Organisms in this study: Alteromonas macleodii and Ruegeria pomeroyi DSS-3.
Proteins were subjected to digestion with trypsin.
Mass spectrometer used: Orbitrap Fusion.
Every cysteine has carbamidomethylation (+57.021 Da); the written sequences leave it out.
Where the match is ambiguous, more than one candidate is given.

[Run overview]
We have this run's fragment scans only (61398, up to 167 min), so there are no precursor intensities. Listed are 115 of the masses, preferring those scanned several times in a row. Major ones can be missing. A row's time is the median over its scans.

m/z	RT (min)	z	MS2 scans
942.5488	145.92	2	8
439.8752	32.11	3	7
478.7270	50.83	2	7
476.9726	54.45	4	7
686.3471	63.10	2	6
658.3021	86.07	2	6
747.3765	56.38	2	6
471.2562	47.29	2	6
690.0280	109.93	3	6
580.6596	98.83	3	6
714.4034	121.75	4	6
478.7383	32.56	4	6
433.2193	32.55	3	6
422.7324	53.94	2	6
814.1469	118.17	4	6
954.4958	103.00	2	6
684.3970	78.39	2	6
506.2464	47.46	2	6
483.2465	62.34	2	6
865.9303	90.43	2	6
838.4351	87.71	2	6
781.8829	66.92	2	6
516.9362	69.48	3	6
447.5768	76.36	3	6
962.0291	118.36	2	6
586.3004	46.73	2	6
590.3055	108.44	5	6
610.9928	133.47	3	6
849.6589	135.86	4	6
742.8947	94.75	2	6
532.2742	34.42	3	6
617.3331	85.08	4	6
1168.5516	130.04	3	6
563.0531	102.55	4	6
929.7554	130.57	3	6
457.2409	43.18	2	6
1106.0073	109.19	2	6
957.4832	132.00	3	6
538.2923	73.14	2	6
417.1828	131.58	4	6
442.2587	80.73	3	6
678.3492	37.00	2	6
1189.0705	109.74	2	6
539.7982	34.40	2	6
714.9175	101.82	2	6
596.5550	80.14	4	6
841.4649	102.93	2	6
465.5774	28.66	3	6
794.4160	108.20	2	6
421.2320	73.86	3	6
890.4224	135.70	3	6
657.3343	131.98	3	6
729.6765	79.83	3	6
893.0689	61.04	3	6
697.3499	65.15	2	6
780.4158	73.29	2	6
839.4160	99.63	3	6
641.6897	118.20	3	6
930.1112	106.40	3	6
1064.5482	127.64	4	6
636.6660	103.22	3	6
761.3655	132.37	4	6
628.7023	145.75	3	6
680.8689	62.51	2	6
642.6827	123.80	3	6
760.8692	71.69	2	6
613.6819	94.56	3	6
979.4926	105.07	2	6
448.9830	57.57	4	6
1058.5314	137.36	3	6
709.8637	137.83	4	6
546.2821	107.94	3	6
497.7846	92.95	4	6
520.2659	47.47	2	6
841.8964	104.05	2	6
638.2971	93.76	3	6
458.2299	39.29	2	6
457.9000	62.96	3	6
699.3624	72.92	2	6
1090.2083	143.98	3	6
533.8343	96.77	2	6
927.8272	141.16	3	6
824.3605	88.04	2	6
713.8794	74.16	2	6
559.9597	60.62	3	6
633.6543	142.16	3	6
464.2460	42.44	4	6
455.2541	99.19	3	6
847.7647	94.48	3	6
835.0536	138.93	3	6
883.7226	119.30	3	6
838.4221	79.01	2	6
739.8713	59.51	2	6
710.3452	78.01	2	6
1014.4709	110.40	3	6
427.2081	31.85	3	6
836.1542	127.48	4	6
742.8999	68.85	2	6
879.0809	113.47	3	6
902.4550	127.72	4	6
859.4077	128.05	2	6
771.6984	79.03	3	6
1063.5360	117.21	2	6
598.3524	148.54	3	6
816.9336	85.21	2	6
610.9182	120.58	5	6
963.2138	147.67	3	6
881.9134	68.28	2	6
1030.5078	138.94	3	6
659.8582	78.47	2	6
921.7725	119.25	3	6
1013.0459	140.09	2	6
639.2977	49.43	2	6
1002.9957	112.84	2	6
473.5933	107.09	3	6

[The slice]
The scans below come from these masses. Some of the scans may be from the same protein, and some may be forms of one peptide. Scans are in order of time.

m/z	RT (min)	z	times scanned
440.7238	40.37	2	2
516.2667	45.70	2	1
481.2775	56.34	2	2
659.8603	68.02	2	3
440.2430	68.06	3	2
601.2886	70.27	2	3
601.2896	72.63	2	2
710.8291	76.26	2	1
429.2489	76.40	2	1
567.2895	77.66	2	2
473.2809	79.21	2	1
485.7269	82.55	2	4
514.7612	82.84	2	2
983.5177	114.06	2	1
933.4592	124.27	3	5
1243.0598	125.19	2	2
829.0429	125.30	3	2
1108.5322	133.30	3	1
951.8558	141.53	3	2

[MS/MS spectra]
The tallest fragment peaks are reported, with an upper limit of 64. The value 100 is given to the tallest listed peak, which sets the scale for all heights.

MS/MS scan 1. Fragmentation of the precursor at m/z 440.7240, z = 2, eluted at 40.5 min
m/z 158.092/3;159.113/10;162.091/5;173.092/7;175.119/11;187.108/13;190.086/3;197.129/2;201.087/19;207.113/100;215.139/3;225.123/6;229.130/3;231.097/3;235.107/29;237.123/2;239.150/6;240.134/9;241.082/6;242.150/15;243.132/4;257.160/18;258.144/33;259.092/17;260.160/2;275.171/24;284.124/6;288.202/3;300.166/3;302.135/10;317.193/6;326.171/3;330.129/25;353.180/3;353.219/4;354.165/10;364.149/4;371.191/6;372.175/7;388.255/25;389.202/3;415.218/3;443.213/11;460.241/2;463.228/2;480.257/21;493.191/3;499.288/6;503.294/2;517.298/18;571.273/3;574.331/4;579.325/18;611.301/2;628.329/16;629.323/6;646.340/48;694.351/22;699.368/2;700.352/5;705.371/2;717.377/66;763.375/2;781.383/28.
Ions assigned: 207.113 is a2, 717.377 is y6, 646.340 is y5, 258.144 is y2-NH3, 235.107 is b2, 330.129 is internal AEE, 388.255 is y3, 275.171 is y2, 201.087 is internal AE, 257.160 is y2-H2O, 517.298 is y4, 259.092 is internal EE, 628.329 is y5-H2O, 242.150 is internal LQ, 443.213 is internal AEEL, 354.165 is internal EEL-H2O, 372.175 is internal EEL, 173.092 is internal AE-CO, 499.288 is y4-H2O, 371.191 is internal ELQ, 241.082 is internal EE-H2O, 225.123 is internal EL-H2O, 700.352 is y6-NH3, 243.132 is internal EL, 364.149 is b3, 231.097 is internal EE-CO, 353.180 is internal ELQ-H2O, 215.139 is internal EL-CO, 493.191 is b4, 699.368 is y6-H2O
Proposed sequence: YAEELQK
ID confidence: secure, 99%
Source protein: Oxidoreductase, FAD-binding protein (SPOA0208, Q5LL21)
Another precursor seems to contribute: VSDVYAAR [z=2] - 175.119 is y1, 187.108 is b2, 302.135 is b3, 317.193 is y3, 480.257 is y4, 579.325 is y5, 694.351 is y6, 781.383 is y7

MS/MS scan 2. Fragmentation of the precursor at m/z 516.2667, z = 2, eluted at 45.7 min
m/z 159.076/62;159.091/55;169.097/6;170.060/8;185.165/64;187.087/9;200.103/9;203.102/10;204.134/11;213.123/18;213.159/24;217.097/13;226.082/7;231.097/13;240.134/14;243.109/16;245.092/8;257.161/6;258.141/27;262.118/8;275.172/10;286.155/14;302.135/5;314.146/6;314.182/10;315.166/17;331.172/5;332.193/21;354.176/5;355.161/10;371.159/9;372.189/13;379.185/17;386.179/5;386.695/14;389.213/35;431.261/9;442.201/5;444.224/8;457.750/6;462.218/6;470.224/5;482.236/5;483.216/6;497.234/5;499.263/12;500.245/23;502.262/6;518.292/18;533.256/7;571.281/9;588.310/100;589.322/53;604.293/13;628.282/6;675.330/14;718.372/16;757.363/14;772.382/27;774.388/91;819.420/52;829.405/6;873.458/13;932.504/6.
Ions assigned: 588.310 is y5, 774.388 is y6, 159.076 is b2, 159.091 is immonium W, 389.213 is y3, 258.141 is b3, 500.245 is y4-NH3, 379.185 is y6-NH3^2, 243.109 is internal QN, 286.155 is internal VW, 757.363 is b7, 240.134 is b3-H2O, 372.189 is y3-NH3, 873.458 is y7, 499.263 is y4-H2O, 275.172 is y2, 571.281 is y5-NH3, 200.103 is internal AQ, 444.224 is b4, 257.161 is y2-H2O, 314.146 is internal AQN, 386.179 is internal WAQ, 442.201 is internal AQNQ
Proposed sequence: SAVWAQNQK
ID confidence: secure, 99%
Source protein: Oxidoreductase, FAD-binding protein (SPOA0208, Q5LL21)
Another precursor seems to contribute: VLTEASVQGK [z=2] - 204.134 is y2, 213.159 is b2, 332.193 is y3, 431.261 is y4, 518.292 is y5, 718.372 is y7, 819.420 is y8, 932.504 is y9

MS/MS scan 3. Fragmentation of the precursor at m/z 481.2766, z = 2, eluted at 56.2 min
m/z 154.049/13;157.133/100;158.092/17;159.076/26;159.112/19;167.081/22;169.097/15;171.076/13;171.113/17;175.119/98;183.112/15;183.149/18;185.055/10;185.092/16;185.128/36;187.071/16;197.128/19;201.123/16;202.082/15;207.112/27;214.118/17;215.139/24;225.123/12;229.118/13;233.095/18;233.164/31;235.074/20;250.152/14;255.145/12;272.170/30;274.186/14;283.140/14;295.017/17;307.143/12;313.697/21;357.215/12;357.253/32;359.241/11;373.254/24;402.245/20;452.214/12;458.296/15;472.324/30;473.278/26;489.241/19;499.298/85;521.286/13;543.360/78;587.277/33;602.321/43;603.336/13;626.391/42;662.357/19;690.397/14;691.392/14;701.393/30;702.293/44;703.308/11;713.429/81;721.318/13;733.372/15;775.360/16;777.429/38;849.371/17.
Ions assigned: 157.133 is a2, 175.119 is y1, 713.429 is y7-CH4SO, 543.360 is y5, 777.429 is y7, 185.128 is b2, 472.324 is y4, 373.254 is y3, 158.092 is y1-NH3, 274.186 is y2, 690.397 is y6
Proposed sequence: ALSM(ox)AVVVR
ID confidence: secure, 99%
Source protein: Oxidoreductase, FAD-binding protein (SPOA0208, Q5LL21)

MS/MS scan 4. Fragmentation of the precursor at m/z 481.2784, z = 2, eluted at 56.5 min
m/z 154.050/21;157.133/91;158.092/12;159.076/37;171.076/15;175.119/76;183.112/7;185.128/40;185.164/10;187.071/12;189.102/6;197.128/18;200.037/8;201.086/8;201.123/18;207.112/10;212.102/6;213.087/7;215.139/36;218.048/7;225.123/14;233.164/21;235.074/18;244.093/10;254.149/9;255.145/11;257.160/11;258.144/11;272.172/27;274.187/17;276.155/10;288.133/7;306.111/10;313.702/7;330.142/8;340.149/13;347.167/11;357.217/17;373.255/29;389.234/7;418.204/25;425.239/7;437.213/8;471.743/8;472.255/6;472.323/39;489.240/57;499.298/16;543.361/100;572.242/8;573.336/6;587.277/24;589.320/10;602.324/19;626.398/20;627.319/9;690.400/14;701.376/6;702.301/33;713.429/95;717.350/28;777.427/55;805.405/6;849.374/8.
The same precursor as scan 3 and at about the same time. The peaks in common include that scan's b2, y1, y2, y3, y4, y5, y6 and y7.
Ions assigned: 543.361 is y5, 713.429 is y7-CH4SO, 157.133 is a2, 175.119 is y1, 777.427 is y7, 185.128 is b2, 472.323 is y4, 373.255 is y3, 626.398 is y6-CH4SO, 274.187 is y2, 690.400 is y6, 158.092 is y1-NH3, 257.160 is y2-NH3, 306.111 is internal SM(ox)A, 254.149 is b3-H2O
Proposed sequence: ALSM(ox)AVVVR
ID confidence: secure, 99%
Source protein: Oxidoreductase, FAD-binding protein (SPOA0208, Q5LL21)

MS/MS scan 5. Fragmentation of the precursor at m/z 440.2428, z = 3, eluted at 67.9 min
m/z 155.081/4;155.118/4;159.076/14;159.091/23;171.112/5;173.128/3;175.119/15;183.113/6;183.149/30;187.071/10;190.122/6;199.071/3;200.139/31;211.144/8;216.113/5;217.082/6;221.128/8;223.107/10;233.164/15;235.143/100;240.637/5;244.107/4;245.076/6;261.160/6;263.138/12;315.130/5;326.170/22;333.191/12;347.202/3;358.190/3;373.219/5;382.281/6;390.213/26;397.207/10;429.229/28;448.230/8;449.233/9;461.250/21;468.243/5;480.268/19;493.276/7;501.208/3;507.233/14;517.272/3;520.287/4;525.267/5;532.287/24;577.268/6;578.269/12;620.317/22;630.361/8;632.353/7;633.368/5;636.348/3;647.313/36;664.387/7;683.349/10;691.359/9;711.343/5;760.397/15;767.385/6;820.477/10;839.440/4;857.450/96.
Ions assigned: 235.143 is a2, 857.450 is y8, 647.313 is y6, 200.139 is internal AK, 183.149 is internal PI-CO, 429.229 is y8^2, 390.213 is y3, 532.287 is y5, 159.091 is immonium W, 326.170 is internal PID, 461.250 is y4, 760.397 is y7, 159.076 is internal DA-CO, 263.138 is b2, 333.191 is y2, 397.207 is internal PIDA, 187.071 is internal DA, 211.144 is internal PI, 493.276 is y9^2, 315.130 is internal DAAG, 171.112 is internal VA, 468.243 is internal PIDAA, 525.267 is internal PIDAAG, 216.113 is internal GW-CO, 839.440 is y8-H2O, 244.107 is internal GW
Proposed sequence: YVAKPIDAAGWK
ID confidence: secure, 99%
Source protein: Oxidoreductase, FAD-binding protein (SPOA0208, Q5LL21)

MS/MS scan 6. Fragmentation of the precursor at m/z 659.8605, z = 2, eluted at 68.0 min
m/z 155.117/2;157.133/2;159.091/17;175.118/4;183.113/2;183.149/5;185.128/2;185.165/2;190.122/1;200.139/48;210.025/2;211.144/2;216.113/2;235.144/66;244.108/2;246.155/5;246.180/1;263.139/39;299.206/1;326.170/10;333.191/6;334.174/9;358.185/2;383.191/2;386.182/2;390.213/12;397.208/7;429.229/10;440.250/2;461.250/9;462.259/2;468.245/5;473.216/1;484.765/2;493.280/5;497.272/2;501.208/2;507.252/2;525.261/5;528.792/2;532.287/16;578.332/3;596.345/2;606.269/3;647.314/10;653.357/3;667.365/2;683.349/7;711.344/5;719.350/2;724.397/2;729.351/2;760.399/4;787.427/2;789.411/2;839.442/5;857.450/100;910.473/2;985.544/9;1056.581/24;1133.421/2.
Same neutral mass as scan 5, in a different charge state and at about the same time. The peaks in common include scan 5's y3, y4, y5, y6, y7, y8, y8^2 and y9^2.
Ions assigned: 857.450 is y8, 235.144 is a2, 200.139 is internal AK, 263.139 is b2, 1056.581 is y10, 159.091 is immonium W, 532.287 is y5, 390.213 is y3, 429.229 is y8^2, 326.170 is internal PID, 647.314 is y6, 334.174 is b3, 461.250 is y4, 985.544 is y9, 397.208 is internal PIDA, 333.191 is y2, 493.280 is y9^2, 468.245 is internal PIDAA, 183.149 is internal PI-CO, 839.442 is y8-H2O, 760.399 is y7, 578.332 is y11^2, 211.144 is internal PI, 216.113 is internal GW-CO, 528.792 is y10^2, 244.108 is internal GW, 787.427 is b7, 484.765 is b10-H2O^2, 386.182 is internal AAGW, 299.206 is internal VAK
Proposed sequence: YVAKPIDAAGWK
ID confidence: secure, 99%
Source protein: Oxidoreductase, FAD-binding protein (SPOA0208, Q5LL21)

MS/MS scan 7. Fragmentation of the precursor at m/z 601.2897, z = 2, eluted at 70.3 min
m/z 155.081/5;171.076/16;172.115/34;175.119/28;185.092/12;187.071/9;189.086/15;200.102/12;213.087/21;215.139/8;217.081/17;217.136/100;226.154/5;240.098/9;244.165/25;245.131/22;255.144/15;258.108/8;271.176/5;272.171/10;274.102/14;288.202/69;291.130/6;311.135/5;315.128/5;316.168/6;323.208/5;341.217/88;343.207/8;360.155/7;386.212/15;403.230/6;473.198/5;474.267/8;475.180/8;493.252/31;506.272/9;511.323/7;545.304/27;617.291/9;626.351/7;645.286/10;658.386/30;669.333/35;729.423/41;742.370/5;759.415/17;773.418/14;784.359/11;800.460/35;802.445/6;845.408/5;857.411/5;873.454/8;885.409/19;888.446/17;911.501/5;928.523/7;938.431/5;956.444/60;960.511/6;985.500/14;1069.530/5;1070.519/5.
Ions assigned: 341.217 is y3, 493.252 is y9^2, 244.165 is y2, 217.081 is b2, 888.446 is y8, 189.086 is a2, 773.418 is y7, 985.500 is y9, 645.286 is internal PDFDGL, 475.180 is internal DPDF, 511.323 is y5, 626.351 is y6, 360.155 is internal PDF, 226.154 is y2-H2O, 323.208 is y3-H2O
Proposed sequence: TDPDFDGLPPK
ID confidence: secure, 99%
Source protein: Oxidoreductase, FAD-binding protein (SPOA0208, Q5LL21)
Another precursor seems to contribute: MIATDYYAPR [z=2] - 175.119 is y1, 245.131 is b2, 272.171 is y2, 316.168 is b3, 343.207 is y3, 506.272 is y4, 669.333 is y5, 784.359 is y6, 885.409 is y7, 956.444 is y8, 1069.530 is y9

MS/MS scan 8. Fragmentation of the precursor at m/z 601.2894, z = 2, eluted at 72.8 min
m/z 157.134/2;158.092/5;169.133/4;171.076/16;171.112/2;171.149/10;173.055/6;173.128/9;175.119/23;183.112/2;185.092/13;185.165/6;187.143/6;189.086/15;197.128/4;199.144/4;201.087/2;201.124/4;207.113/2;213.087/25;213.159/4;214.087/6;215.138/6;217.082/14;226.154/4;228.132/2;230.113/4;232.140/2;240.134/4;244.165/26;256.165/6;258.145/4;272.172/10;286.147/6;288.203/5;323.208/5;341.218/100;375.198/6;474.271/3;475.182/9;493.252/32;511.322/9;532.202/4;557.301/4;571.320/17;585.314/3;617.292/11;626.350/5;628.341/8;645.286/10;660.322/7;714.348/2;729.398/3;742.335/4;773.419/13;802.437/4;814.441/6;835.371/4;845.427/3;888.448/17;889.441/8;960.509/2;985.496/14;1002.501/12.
Same precursor as scan 7, but 3 min later. Shared peaks include that scan's y2, y3, y5, y6, y7, y8, y9 and y9^2.
Ions assigned: 341.218 is y3, 493.252 is y9^2, 244.165 is y2, 213.087 is internal DP, 888.448 is y8, 189.086 is a2, 985.496 is y9, 217.082 is b2, 773.419 is y7, 185.092 is internal DP-CO, 645.286 is internal PDFDGL, 475.182 is internal DPDF, 511.322 is y5, 173.055 is internal DG, 256.165 is y5^2, 626.350 is y6, 323.208 is y3-H2O, 226.154 is y2-H2O, 532.202 is internal PDFDG, 171.112 is internal GL
Proposed sequence: TDPDFDGLPPK
ID confidence: secure, 99%
Source protein: Oxidoreductase, FAD-binding protein (SPOA0208, Q5LL21)

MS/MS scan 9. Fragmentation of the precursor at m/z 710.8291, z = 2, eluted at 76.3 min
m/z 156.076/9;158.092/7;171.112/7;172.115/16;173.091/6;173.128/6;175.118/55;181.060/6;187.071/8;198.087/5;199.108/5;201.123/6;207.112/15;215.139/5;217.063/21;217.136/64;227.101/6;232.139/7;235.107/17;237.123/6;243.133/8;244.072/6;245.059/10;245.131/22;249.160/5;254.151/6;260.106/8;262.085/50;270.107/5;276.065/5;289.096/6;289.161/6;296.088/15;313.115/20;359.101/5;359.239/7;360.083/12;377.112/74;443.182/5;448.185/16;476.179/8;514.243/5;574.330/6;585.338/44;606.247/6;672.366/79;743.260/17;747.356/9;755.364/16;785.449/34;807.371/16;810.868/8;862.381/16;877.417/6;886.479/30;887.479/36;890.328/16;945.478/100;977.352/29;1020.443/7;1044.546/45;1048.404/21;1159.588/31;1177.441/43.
Ions assigned: 945.478 is y8, 672.366 is y6, 377.112 is b3, 175.118 is y1, 262.085 is b2, 1044.546 is y9, 585.338 is y5, 785.449 is y7, 313.115 is b3-CH4SO, 448.185 is a4, 360.083 is b3-NH3, 245.059 is b2-NH3, 260.106 is internal VC, 476.179 is b4, 359.239 is y3, 158.092 is y1-NH3, 227.101 is internal PE, 173.128 is internal IS-CO, 244.072 is b2-H2O, 201.123 is internal IS, 199.108 is internal PE-CO, 198.087 is b2-CH4SO, 359.101 is b3-H2O
Proposed sequence: M(ox)NDVCISPEALR
ID confidence: secure, 99%
Source protein: Oxidoreductase, FAD-binding protein (SPOA0208, Q5LL21)

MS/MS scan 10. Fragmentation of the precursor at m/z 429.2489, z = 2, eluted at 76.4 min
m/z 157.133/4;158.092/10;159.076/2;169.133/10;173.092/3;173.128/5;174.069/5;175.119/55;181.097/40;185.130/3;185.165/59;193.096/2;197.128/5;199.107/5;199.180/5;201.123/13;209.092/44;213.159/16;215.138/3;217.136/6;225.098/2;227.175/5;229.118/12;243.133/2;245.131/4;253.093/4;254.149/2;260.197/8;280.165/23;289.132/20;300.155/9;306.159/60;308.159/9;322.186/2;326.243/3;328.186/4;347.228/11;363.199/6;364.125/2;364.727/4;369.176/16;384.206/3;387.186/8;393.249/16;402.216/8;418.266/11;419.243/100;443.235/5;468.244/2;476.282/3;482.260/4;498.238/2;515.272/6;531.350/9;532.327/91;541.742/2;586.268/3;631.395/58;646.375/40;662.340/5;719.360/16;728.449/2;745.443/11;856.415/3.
Ions assigned: 419.243 is y3, 532.327 is y4, 306.159 is y2, 631.395 is y5, 175.119 is y1, 209.092 is b2-H2O, 289.132 is y2-NH3, 169.133 is internal PV-CO, 158.092 is y1-NH3, 308.159 is b3-H2O, 402.216 is y3-NH3, 217.136 is internal LM-CO, 227.175 is internal LL, 199.180 is internal LL-CO, 199.107 is a2, 197.128 is internal PV, 245.131 is internal LM, 364.727 is y6^2, 326.243 is internal VLL, 728.449 is y6
Proposed sequence: EPVLLMR
ID confidence: secure, 99%
Source protein: Oxidoreductase, FAD-binding protein (SPOA0208, Q5LL21)
Another precursor seems to contribute: LVDIASIK [z=2] - 213.159 is b2, 260.197 is y2, 328.186 is b3, 347.228 is y3, 418.266 is y4, 531.350 is y5, 646.375 is y6, 745.443 is y7

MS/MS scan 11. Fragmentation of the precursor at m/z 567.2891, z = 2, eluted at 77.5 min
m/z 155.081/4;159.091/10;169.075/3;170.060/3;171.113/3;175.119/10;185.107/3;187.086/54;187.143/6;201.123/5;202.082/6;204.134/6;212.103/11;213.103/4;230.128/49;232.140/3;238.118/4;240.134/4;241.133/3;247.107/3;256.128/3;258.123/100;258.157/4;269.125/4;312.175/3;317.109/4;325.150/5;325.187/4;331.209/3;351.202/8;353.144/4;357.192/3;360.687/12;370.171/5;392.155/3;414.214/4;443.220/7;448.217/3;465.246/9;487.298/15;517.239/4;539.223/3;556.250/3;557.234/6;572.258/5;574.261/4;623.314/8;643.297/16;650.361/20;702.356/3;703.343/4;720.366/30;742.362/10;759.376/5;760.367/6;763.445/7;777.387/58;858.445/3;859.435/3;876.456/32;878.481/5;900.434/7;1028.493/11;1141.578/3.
Ions assigned: 258.123 is b2, 777.387 is y8, 230.128 is a2, 876.456 is y9, 720.366 is y7, 360.687 is y7^2, 212.103 is internal GPG, 159.091 is immonium W, 465.246 is y4, 351.202 is y3, 623.314 is y6, 760.367 is y8-NH3, 204.134 is y2, 759.376 is y8-H2O, 370.171 is internal PGTN, 574.261 is internal PGTNFG, 703.343 is y7-NH3, 155.081 is internal GP, 414.214 is b4, 238.118 is internal PGT-H2O, 517.239 is internal PGTNF, 702.356 is y7-H2O, 448.217 is y4-NH3, 357.192 is b3, 859.435 is y9-NH3, 858.445 is y9-H2O, 256.128 is internal PGT
Proposed sequence: AWVGPGTNFGK
ID confidence: secure, 99%
Source protein: Oxidoreductase, FAD-binding protein (SPOA0208, Q5LL21)

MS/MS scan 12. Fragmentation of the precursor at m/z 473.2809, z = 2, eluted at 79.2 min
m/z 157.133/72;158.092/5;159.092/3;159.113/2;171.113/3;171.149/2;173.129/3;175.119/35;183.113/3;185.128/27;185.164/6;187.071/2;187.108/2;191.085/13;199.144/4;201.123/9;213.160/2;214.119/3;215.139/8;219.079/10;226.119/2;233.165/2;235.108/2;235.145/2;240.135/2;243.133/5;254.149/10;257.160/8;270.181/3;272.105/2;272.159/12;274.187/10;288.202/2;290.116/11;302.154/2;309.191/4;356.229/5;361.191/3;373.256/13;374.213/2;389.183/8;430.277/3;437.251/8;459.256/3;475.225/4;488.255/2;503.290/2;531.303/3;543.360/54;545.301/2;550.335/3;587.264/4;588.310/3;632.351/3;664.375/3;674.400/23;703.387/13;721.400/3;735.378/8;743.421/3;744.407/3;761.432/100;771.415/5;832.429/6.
Against scan 3, this peptide measures about 15.99 Da lighter. Shared peaks include scan 3's b2, y1, y2, y3 and y5. Moved by the same mass: scan 3's y6 to 674.400, y7 to 761.432.
Ions assigned: 761.432 is y7, 157.133 is a2, 543.360 is y5, 175.119 is y1, 185.128 is b2, 674.400 is y6, 191.085 is internal SM-CO, 373.256 is y3, 272.159 is b3, 290.116 is internal SMA, 254.149 is b3-H2O, 219.079 is internal SM, 274.187 is y2, 201.123 is internal LS, 257.160 is y2-NH3, 389.183 is internal SMAV, 158.092 is y1-NH3, 356.229 is y3-NH3, 199.144 is internal VV, 171.113 is internal AV, 743.421 is y7-H2O, 270.181 is internal AVV, 173.129 is internal LS-CO, 183.113 is internal LS-H2O, 744.407 is y7-NH3, 302.154 is internal MAV, 171.149 is internal VV-CO, 272.105 is internal SMA-H2O
Proposed sequence: ALSMAVVVR
ID confidence: secure, 99%
Source protein: Oxidoreductase, FAD-binding protein (SPOA0208, Q5LL21)

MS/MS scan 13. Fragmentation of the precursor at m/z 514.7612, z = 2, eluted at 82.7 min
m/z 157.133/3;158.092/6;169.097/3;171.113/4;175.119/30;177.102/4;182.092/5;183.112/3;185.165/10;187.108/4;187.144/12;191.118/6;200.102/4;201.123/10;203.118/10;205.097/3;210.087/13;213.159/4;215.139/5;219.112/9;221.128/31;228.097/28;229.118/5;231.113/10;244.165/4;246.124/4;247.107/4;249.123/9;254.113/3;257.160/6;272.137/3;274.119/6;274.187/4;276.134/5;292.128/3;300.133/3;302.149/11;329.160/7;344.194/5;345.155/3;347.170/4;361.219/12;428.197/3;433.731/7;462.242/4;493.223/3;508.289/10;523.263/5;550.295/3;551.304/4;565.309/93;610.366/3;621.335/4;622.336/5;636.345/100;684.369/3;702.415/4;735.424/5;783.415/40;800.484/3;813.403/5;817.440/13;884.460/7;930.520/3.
Ions assigned: 636.345 is y6, 565.309 is y5, 783.415 is y7, 221.128 is internal TF-CO, 175.119 is y1, 228.097 is b3-H2O, 361.219 is y3, 231.113 is internal TF-H2O, 508.289 is y4, 249.123 is internal TF, 219.112 is internal FA, 884.460 is y8, 433.731 is y8-H2O^2, 191.118 is internal FA-CO, 257.160 is y2-NH3, 158.092 is y1-NH3, 274.119 is internal GFS-H2O, 344.194 is y3-NH3, 276.134 is internal FAG, 187.108 is internal SV, 274.187 is y2, 177.102 is internal GF-CO, 205.097 is internal GF, 292.128 is internal GFS, 169.097 is internal SV-H2O
Proposed sequence: GSTFAGFSVR
ID confidence: secure, 99%
Source protein: Oxidoreductase, FAD-binding protein (SPOA0208, Q5LL21)

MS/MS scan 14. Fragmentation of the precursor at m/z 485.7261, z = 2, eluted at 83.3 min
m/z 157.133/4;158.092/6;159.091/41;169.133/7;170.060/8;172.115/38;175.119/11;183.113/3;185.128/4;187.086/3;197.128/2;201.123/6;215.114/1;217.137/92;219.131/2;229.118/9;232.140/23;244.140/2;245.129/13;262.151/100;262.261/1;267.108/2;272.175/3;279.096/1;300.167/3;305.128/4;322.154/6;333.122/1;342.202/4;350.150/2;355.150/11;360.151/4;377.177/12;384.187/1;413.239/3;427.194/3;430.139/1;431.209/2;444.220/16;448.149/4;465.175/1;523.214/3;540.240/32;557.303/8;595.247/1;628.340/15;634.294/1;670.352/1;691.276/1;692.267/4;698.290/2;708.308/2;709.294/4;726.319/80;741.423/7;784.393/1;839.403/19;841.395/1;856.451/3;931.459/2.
Ions assigned: 262.151 is y2, 217.137 is a2, 726.319 is y5, 159.091 is immonium W, 540.240 is y4, 839.403 is y6, 245.129 is b2, 377.177 is y3, 355.150 is y5-NH3^2, 175.119 is y1, 322.154 is internal WY-CO, 158.092 is y1-NH3, 709.294 is b5, 360.151 is y3-NH3, 523.214 is y4-NH3, 431.209 is b3, 244.140 is y2-H2O, 350.150 is internal WY, 708.308 is y5-H2O, 279.096 is internal YD, 465.175 is internal WYD
Proposed sequence: MLWYDSR
ID confidence: secure, 99%
Source protein: Oxidoreductase, FAD-binding protein (SPOA0208, Q5LL21)

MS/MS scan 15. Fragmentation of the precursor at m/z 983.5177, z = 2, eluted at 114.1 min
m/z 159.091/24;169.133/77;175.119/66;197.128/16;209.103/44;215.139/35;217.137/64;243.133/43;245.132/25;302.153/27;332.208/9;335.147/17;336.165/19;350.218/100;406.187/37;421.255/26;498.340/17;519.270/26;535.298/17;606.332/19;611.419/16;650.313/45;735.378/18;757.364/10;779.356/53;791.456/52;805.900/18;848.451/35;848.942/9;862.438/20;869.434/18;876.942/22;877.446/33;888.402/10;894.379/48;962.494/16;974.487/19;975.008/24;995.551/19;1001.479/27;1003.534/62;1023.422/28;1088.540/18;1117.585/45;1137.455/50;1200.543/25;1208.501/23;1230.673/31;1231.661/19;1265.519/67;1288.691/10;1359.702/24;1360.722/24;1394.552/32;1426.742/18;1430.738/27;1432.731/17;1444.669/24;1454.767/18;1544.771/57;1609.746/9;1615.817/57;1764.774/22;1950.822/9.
Ions assigned: 350.218 is b3, 175.119 is y1, 1003.534 is y8, 1544.771 is y13, 1615.817 is y14, 791.456 is y6, 1117.585 is y9, 877.446 is y15^2+i, 1430.738 is y12, 421.255 is b4, 159.091 is immonium W, 1359.702 is y11, 876.942 is y15^2, 606.332 is b6, 735.378 is b7, 535.298 is b5, 962.494 is b9, 332.208 is b3-H2O
Proposed sequence: IVHANAELNPDLFWAVR at M+1
ID confidence: secure, 99%
Source protein: Oxidoreductase, FAD-binding protein (SPOA0208, Q5LL21)

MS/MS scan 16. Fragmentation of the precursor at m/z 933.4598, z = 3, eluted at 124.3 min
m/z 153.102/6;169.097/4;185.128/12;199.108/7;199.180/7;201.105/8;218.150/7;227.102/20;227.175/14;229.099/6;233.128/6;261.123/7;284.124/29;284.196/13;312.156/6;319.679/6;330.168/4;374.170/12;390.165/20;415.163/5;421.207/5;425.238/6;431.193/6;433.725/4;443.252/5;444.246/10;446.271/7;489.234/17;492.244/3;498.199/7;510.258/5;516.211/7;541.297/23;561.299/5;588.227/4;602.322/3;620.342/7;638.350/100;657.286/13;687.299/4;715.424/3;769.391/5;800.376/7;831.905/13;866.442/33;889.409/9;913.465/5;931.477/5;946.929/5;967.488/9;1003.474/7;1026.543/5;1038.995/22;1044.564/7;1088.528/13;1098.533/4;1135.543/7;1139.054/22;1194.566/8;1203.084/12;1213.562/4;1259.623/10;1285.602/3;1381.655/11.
Ions assigned: 638.350 is y6, 866.442 is y8, 284.124 is internal PAD, 541.297 is y5, 390.165 is internal EPY, 489.234 is internal PYEV, 227.175 is b2, 657.286 is internal PEFPAD, 374.170 is internal PEF, 1381.655 is y13, 444.246 is y4, 967.488 is y9, 199.180 is a2, 620.342 is y6-H2O, 1044.564 is b9, 218.150 is y2, 516.211 is internal PADMT, 319.679 is y6^2, 431.193 is internal FPAD, 421.207 is internal PPPE, 443.252 is internal LLSE, 1026.543 is b9-H2O, 415.163 is internal PADM, 769.391 is y7, 433.725 is y8^2, 1098.533 is y10, 330.168 is y3-NH3, 1213.562 is y11, 492.244 is internal PPPEA
Proposed sequence: ILLSEPYEVPEFPADMTPMPPPEAK
ID confidence: secure, 99%
Source protein: Oxidoreductase, FAD-binding protein (SPOA0208, Q5LL21)

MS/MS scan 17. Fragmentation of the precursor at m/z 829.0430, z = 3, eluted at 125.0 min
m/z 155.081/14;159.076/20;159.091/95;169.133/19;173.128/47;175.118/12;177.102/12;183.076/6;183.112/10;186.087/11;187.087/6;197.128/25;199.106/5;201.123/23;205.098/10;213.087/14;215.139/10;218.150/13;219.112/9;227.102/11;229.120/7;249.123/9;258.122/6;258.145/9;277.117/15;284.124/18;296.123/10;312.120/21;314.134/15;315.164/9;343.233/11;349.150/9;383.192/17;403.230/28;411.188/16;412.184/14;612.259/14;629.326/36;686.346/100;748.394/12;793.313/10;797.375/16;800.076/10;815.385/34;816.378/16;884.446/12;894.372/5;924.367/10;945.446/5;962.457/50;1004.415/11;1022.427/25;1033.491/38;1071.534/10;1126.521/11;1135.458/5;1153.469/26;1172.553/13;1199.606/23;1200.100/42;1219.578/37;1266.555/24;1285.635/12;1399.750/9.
Ions assigned: 686.346 is y7, 159.091 is immonium W, 962.457 is y9, 1033.491 is y10, 1219.578 is y11, 629.326 is y6, 815.385 is y8, 403.230 is y4, 1153.469 is b11, 1022.427 is b10, 1266.555 is b12, 201.123 is y2-NH3, 159.076 is b2, 284.124 is internal APD, 797.375 is y8-H2O, 277.117 is internal FE, 314.134 is internal PDT, 412.184 is internal PEGQ, 213.087 is internal PD, 155.081 is internal GP, 218.150 is y2, 1004.415 is b10-H2O, 227.102 is internal PE, 186.087 is internal GQ, 296.123 is internal PDT-H2O, 349.150 is internal GYQ, 219.112 is internal AF, 249.123 is internal FE-CO, 315.164 is y6^2, 258.122 is y5-NH3^2, 199.106 is internal PE-CO, 945.446 is y9-NH3, 1135.458 is b11-H2O, 894.372 is b9
Proposed sequence: TGAPDTMGYQMIWAFEGPEGQAK
ID confidence: secure, 99%
Source protein: Oxidoreductase, FAD-binding protein (SPOA0208, Q5LL21)

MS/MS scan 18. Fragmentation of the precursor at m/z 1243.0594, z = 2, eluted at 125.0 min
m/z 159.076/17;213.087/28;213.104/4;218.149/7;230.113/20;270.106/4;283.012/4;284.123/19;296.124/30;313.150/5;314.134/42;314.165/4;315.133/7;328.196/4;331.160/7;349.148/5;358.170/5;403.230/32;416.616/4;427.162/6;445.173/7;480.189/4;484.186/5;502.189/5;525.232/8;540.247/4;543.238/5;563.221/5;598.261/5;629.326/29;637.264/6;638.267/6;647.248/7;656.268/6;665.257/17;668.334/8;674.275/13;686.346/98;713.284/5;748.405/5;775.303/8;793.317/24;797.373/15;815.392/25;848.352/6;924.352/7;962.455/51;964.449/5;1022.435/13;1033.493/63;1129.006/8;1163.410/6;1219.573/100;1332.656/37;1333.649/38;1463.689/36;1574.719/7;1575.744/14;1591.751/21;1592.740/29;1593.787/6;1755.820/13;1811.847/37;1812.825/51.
Same neutral mass as scan 17, at another charge and at about the same time. Recurring here: that scan's y2, y4, y6, y7, y8, y9, y10 and y11.
Ions assigned: 1219.573 is y11, 686.346 is y7, 1033.493 is y10, 962.455 is y9, 314.134 is internal PDT, 1333.649 is y12+i, 1811.847 is y16, 1332.656 is y12, 1463.689 is y13, 403.230 is y4, 296.124 is internal PDT-H2O, 629.326 is y6, 213.087 is internal PD, 815.392 is y8, 1591.751 is y14, 230.113 is b3, 284.123 is internal APD, 159.076 is b2, 665.257 is internal PDTMGY, 797.373 is y8-H2O, 674.275 is b7, 1022.435 is b10, 668.334 is y7-H2O, 525.232 is b6-H2O, 218.149 is y2, 445.173 is internal PDTM, 1574.719 is y14-NH3, 656.268 is b7-H2O, 349.148 is internal GYQ, 713.284 is b8-H2O, 543.238 is b6, 480.189 is internal MGYQ, 328.196 is y3-H2O
Proposed sequence: TGAPDTMGYQMIWAFEGPEGQAK
ID confidence: secure, 99%
Source protein: Oxidoreductase, FAD-binding protein (SPOA0208, Q5LL21)

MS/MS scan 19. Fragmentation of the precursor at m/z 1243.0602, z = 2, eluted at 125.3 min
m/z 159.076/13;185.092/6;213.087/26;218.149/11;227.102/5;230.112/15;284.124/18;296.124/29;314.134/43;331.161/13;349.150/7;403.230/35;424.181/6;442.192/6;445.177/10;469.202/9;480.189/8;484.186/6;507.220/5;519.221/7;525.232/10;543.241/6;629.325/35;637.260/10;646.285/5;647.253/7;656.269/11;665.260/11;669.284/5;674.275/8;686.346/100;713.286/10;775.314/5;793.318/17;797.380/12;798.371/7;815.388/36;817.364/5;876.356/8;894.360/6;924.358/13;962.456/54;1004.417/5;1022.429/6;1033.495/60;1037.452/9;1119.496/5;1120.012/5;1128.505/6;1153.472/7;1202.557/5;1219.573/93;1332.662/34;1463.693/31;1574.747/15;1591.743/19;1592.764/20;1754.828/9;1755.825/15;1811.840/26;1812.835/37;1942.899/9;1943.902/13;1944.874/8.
The same neutral mass as scan 17, at another charge and at about the same time. Shared peaks include scan 17's y2, y4, y6, y7, y8, y9, y10 and y11.
Ions assigned: 686.346 is y7, 1219.573 is y11, 1033.495 is y10, 962.456 is y9, 314.134 is internal PDT, 1812.835 is y16+i, 815.388 is y8, 403.230 is y4, 629.325 is y6, 1332.662 is y12, 1463.693 is y13, 296.124 is internal PDT-H2O, 1811.840 is y16, 213.087 is internal PD, 1591.743 is y14, 284.124 is internal APD, 1755.825 is y15+i, 230.112 is b3, 1943.902 is y17+i, 159.076 is b2, 797.380 is y8-H2O, 665.260 is internal PDTMGY, 218.149 is y2, 656.269 is b7-H2O, 713.286 is b8-H2O, 445.177 is internal PDTM, 525.232 is b6-H2O, 1754.828 is y15, 1942.899 is y17, 674.275 is b7, 480.189 is internal MGYQ, 876.356 is b9-H2O, 1153.472 is b11, 798.371 is y8-NH3, 349.150 is internal GYQ, 1022.429 is b10, 543.241 is b6, 185.092 is internal PD-CO, 894.360 is b9, 1128.505 is y20^2, 442.192 is b5, 424.181 is b5-H2O, 1119.496 is y20-H2O^2, 1202.557 is y11-NH3, 646.285 is a7, 1004.417 is b10-H2O, 227.102 is internal PE
Proposed sequence: TGAPDTMGYQMIWAFEGPEGQAK
ID confidence: secure, 99%
Source protein: Oxidoreductase, FAD-binding protein (SPOA0208, Q5LL21)

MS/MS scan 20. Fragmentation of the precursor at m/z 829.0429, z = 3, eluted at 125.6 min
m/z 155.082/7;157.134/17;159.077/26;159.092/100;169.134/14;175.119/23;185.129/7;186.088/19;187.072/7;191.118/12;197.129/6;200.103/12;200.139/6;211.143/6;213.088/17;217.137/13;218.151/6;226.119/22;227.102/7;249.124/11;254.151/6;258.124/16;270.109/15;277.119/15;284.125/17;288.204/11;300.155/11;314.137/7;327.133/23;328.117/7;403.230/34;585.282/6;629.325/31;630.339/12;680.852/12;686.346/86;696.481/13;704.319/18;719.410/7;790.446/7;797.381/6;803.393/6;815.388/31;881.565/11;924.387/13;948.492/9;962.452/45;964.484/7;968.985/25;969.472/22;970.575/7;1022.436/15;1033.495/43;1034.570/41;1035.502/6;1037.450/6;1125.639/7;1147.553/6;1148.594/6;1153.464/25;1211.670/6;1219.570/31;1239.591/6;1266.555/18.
The same precursor as scan 17. Shared peaks include scan 17's y2, y4, y6, y7, y8, y9, y10 and y11.
Ions assigned: 159.092 is immonium W, 686.346 is y7, 962.452 is y9, 1033.495 is y10, 403.230 is y4, 1219.570 is y11, 815.388 is y8, 629.325 is y6, 159.077 is b2, 1153.464 is b11, 226.119 is internal GAP, 186.088 is internal GQ, 1266.555 is b12, 284.125 is internal APD, 213.088 is internal PD, 258.124 is y5-NH3^2, 1022.436 is b10, 277.119 is internal FE, 200.103 is internal QA, 249.124 is internal FE-CO, 227.102 is internal PE, 155.082 is internal GP, 314.137 is internal PDT, 187.072 is internal EG, 797.381 is y8-H2O, 218.151 is y2, 200.139 is y2-H2O
Proposed sequence: TGAPDTMGYQMIWAFEGPEGQAK
ID confidence: secure, 99%
Source protein: Oxidoreductase, FAD-binding protein (SPOA0208, Q5LL21)

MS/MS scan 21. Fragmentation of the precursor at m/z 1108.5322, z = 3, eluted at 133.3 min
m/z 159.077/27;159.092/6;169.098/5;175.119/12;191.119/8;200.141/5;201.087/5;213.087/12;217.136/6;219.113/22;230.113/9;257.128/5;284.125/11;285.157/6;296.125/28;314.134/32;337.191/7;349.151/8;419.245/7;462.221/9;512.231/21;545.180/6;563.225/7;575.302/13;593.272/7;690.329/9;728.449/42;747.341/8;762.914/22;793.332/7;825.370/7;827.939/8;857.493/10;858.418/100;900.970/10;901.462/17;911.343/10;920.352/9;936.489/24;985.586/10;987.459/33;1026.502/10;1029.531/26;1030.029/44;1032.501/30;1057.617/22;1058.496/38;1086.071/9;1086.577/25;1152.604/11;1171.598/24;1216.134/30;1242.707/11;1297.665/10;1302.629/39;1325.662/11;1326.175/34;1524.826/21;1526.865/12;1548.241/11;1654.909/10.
Compared with scan 19, the neutral mass is about 838.47 Da heavier. Recurring here: that scan's b2 and b3. Shifted by that mass: scan 19's y7 to 1524.826 (y14 here).
Ions assigned: 1030.029 is y18^2+i, 728.449 is y6, 314.134 is internal PDT, 296.125 is internal PDT-H2O, 159.077 is b2, 1029.531 is y18^2, 936.489 is y17^2, 762.914 is y14^2, 1524.826 is y14, 175.119 is y1, 284.125 is internal APD, 1325.662 is y23^2, 900.970 is y16^2, 857.493 is y7, 985.586 is y8, 1086.071 is y19^2, 230.113 is b3, 349.151 is internal GYQ, 419.245 is y3, 159.092 is immonium W
Proposed sequence: TGAPDTMGYQMIWAFEGPEGQAKEPVLLMR
ID confidence: probable, 90%
Source protein: Oxidoreductase, FAD-binding protein (SPOA0208, Q5LL21)

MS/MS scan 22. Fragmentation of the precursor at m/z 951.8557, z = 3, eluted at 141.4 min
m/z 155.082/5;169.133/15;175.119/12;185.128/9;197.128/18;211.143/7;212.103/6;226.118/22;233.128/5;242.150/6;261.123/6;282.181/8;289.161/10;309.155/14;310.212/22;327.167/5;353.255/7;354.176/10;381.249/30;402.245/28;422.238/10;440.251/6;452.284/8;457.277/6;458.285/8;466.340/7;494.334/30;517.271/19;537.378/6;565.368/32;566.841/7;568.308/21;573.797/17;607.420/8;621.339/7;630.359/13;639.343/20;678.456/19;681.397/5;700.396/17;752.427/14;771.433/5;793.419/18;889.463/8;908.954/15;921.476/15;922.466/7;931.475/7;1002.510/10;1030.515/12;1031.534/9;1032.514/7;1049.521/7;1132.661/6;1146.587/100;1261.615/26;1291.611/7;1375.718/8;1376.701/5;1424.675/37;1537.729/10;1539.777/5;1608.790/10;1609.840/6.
Ions assigned: 1146.587 is y9, 1424.675 is y11, 565.368 is b6, 494.334 is b5, 381.249 is b4, 402.245 is y3, 1261.615 is y10, 226.118 is internal PQ, 310.212 is internal PVL, 568.308 is internal PGATLQ, 517.271 is y4, 678.456 is b7, 197.128 is internal PV, 793.419 is y6, 573.797 is y9^2, 169.133 is internal PV-CO, 921.476 is y7, 630.359 is y5, 175.119 is y1, 289.161 is y2, 354.176 is internal PQQ, 1002.510 is y17-H2O^2, 1608.790 is y13, 1031.534 is y8-H2O, 185.128 is b2, 282.181 is b3, 211.143 is internal LP, 1032.514 is y8-NH3, 353.255 is a4, 466.340 is a5, 242.150 is internal LQ, 537.378 is a6, 440.251 is internal PGATL, 327.167 is internal PGAT, 155.082 is internal PG
Proposed sequence: LAPVLALPGATLQAIYDPQQYIDLNR
ID confidence: uncertain, 50%
Other candidates: LAPVLALPGATLQALYDPQQYIDLNR (uncertain, 50%)
The I/L forms fit the peaks equally well.
Source protein: Oxidoreductase, FAD-binding protein (SPOA0208, Q5LL21)

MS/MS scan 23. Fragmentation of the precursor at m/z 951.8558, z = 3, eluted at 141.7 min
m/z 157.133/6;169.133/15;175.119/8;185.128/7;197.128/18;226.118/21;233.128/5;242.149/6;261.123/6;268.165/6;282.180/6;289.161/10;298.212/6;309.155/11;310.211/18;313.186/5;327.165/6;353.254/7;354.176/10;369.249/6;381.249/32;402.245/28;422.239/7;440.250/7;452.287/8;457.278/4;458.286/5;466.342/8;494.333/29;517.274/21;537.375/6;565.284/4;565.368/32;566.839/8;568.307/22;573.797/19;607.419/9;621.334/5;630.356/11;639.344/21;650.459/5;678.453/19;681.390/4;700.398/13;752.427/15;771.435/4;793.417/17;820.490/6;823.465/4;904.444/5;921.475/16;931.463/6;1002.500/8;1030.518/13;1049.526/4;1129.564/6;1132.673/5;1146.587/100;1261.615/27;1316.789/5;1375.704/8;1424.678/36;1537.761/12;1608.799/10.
Ions assigned: 1146.587 is y9, 1424.678 is y11, 381.249 is b4, 565.368 is b6, 494.333 is b5, 402.245 is y3, 1261.615 is y10, 568.307 is internal PGATLQ, 517.274 is y4, 226.118 is internal PQ, 678.453 is b7, 573.797 is y9^2, 310.211 is internal PVL, 197.128 is internal PV, 793.417 is y6, 921.475 is y7, 169.133 is internal PV-CO, 1537.761 is y12, 630.356 is y5, 354.176 is internal PQQ, 1608.799 is y13, 289.161 is y2, 175.119 is y1, 440.250 is internal PGATL, 353.254 is a4, 185.128 is b2, 242.149 is internal LQ, 268.165 is internal APV, 327.165 is internal PGAT, 282.180 is b3, 537.375 is a6, 298.212 is internal LAL, 1129.564 is y9-NH3, 157.133 is a2, 313.186 is internal LQA, 904.444 is y7-NH3, 1316.789 is b14, 650.459 is a7, 1049.526 is y8, 565.284 is y9-NH3^2
Proposed sequence: LAPVLALPGATLQAIYDPQQYIDLNR
ID confidence: uncertain, 50%
Other candidates: LAPVLALPGATLQALYDPQQYIDLNR (uncertain, 50%)
The I/L forms fit the peaks equally well.
Source protein: Oxidoreductase, FAD-binding protein (SPOA0208, Q5LL21)

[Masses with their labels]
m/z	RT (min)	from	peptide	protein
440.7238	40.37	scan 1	YAEELQK	Oxidoreductase, FAD-binding protein (Q5LL21)
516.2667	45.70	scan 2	SAVWAQNQK	Oxidoreductase, FAD-binding protein (Q5LL21)
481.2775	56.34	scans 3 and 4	ALSM(ox)AVVVR	Oxidoreductase, FAD-binding protein (Q5LL21)
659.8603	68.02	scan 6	YVAKPIDAAGWK	Oxidoreductase, FAD-binding protein (Q5LL21)
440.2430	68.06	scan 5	YVAKPIDAAGWK	Oxidoreductase, FAD-binding protein (Q5LL21)
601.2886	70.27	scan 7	TDPDFDGLPPK	Oxidoreductase, FAD-binding protein (Q5LL21)
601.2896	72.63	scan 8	TDPDFDGLPPK	Oxidoreductase, FAD-binding protein (Q5LL21)
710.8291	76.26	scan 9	M(ox)NDVCISPEALR	Oxidoreductase, FAD-binding protein (Q5LL21)
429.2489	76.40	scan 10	EPVLLMR	Oxidoreductase, FAD-binding protein (Q5LL21)
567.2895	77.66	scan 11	AWVGPGTNFGK	Oxidoreductase, FAD-binding protein (Q5LL21)
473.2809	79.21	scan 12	ALSMAVVVR	Oxidoreductase, FAD-binding protein (Q5LL21)
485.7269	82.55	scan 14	MLWYDSR	Oxidoreductase, FAD-binding protein (Q5LL21)
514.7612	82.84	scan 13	GSTFAGFSVR	Oxidoreductase, FAD-binding protein (Q5LL21)
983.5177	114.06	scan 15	IVHANAELNPDLFWAVR at M+1	Oxidoreductase, FAD-binding protein (Q5LL21)
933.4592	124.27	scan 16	ILLSEPYEVPEFPADMTPMPPPEAK	Oxidoreductase, FAD-binding protein (Q5LL21)
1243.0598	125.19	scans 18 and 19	TGAPDTMGYQMIWAFEGPEGQAK	Oxidoreductase, FAD-binding protein (Q5LL21)
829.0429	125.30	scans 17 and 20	TGAPDTMGYQMIWAFEGPEGQAK	Oxidoreductase, FAD-binding protein (Q5LL21)
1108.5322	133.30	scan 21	TGAPDTMGYQMIWAFEGPEGQAKEPVLLMR	Oxidoreductase, FAD-binding protein (Q5LL21)
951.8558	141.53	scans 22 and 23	LAPVLALPGATLQAIYDPQQYIDLNR (I or L uncertain)	Oxidoreductase, FAD-binding protein (Q5LL21)

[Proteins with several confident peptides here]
- Scans 1, 2, 3, 4, 5, 6, 7, 8, 9, 10, 11, 12, 13, 14, 15, 16, 17, 18, 19, 20, 21, 22 and 23: 15 peptides of Oxidoreductase, FAD-binding protein (SPOA0208, Q5LL21). These scans cover residues 1-7, 15-41, 91-99, 121-143, 200-216, 236-245, 271-300, 314-364 and 368-379 of its 528 residues.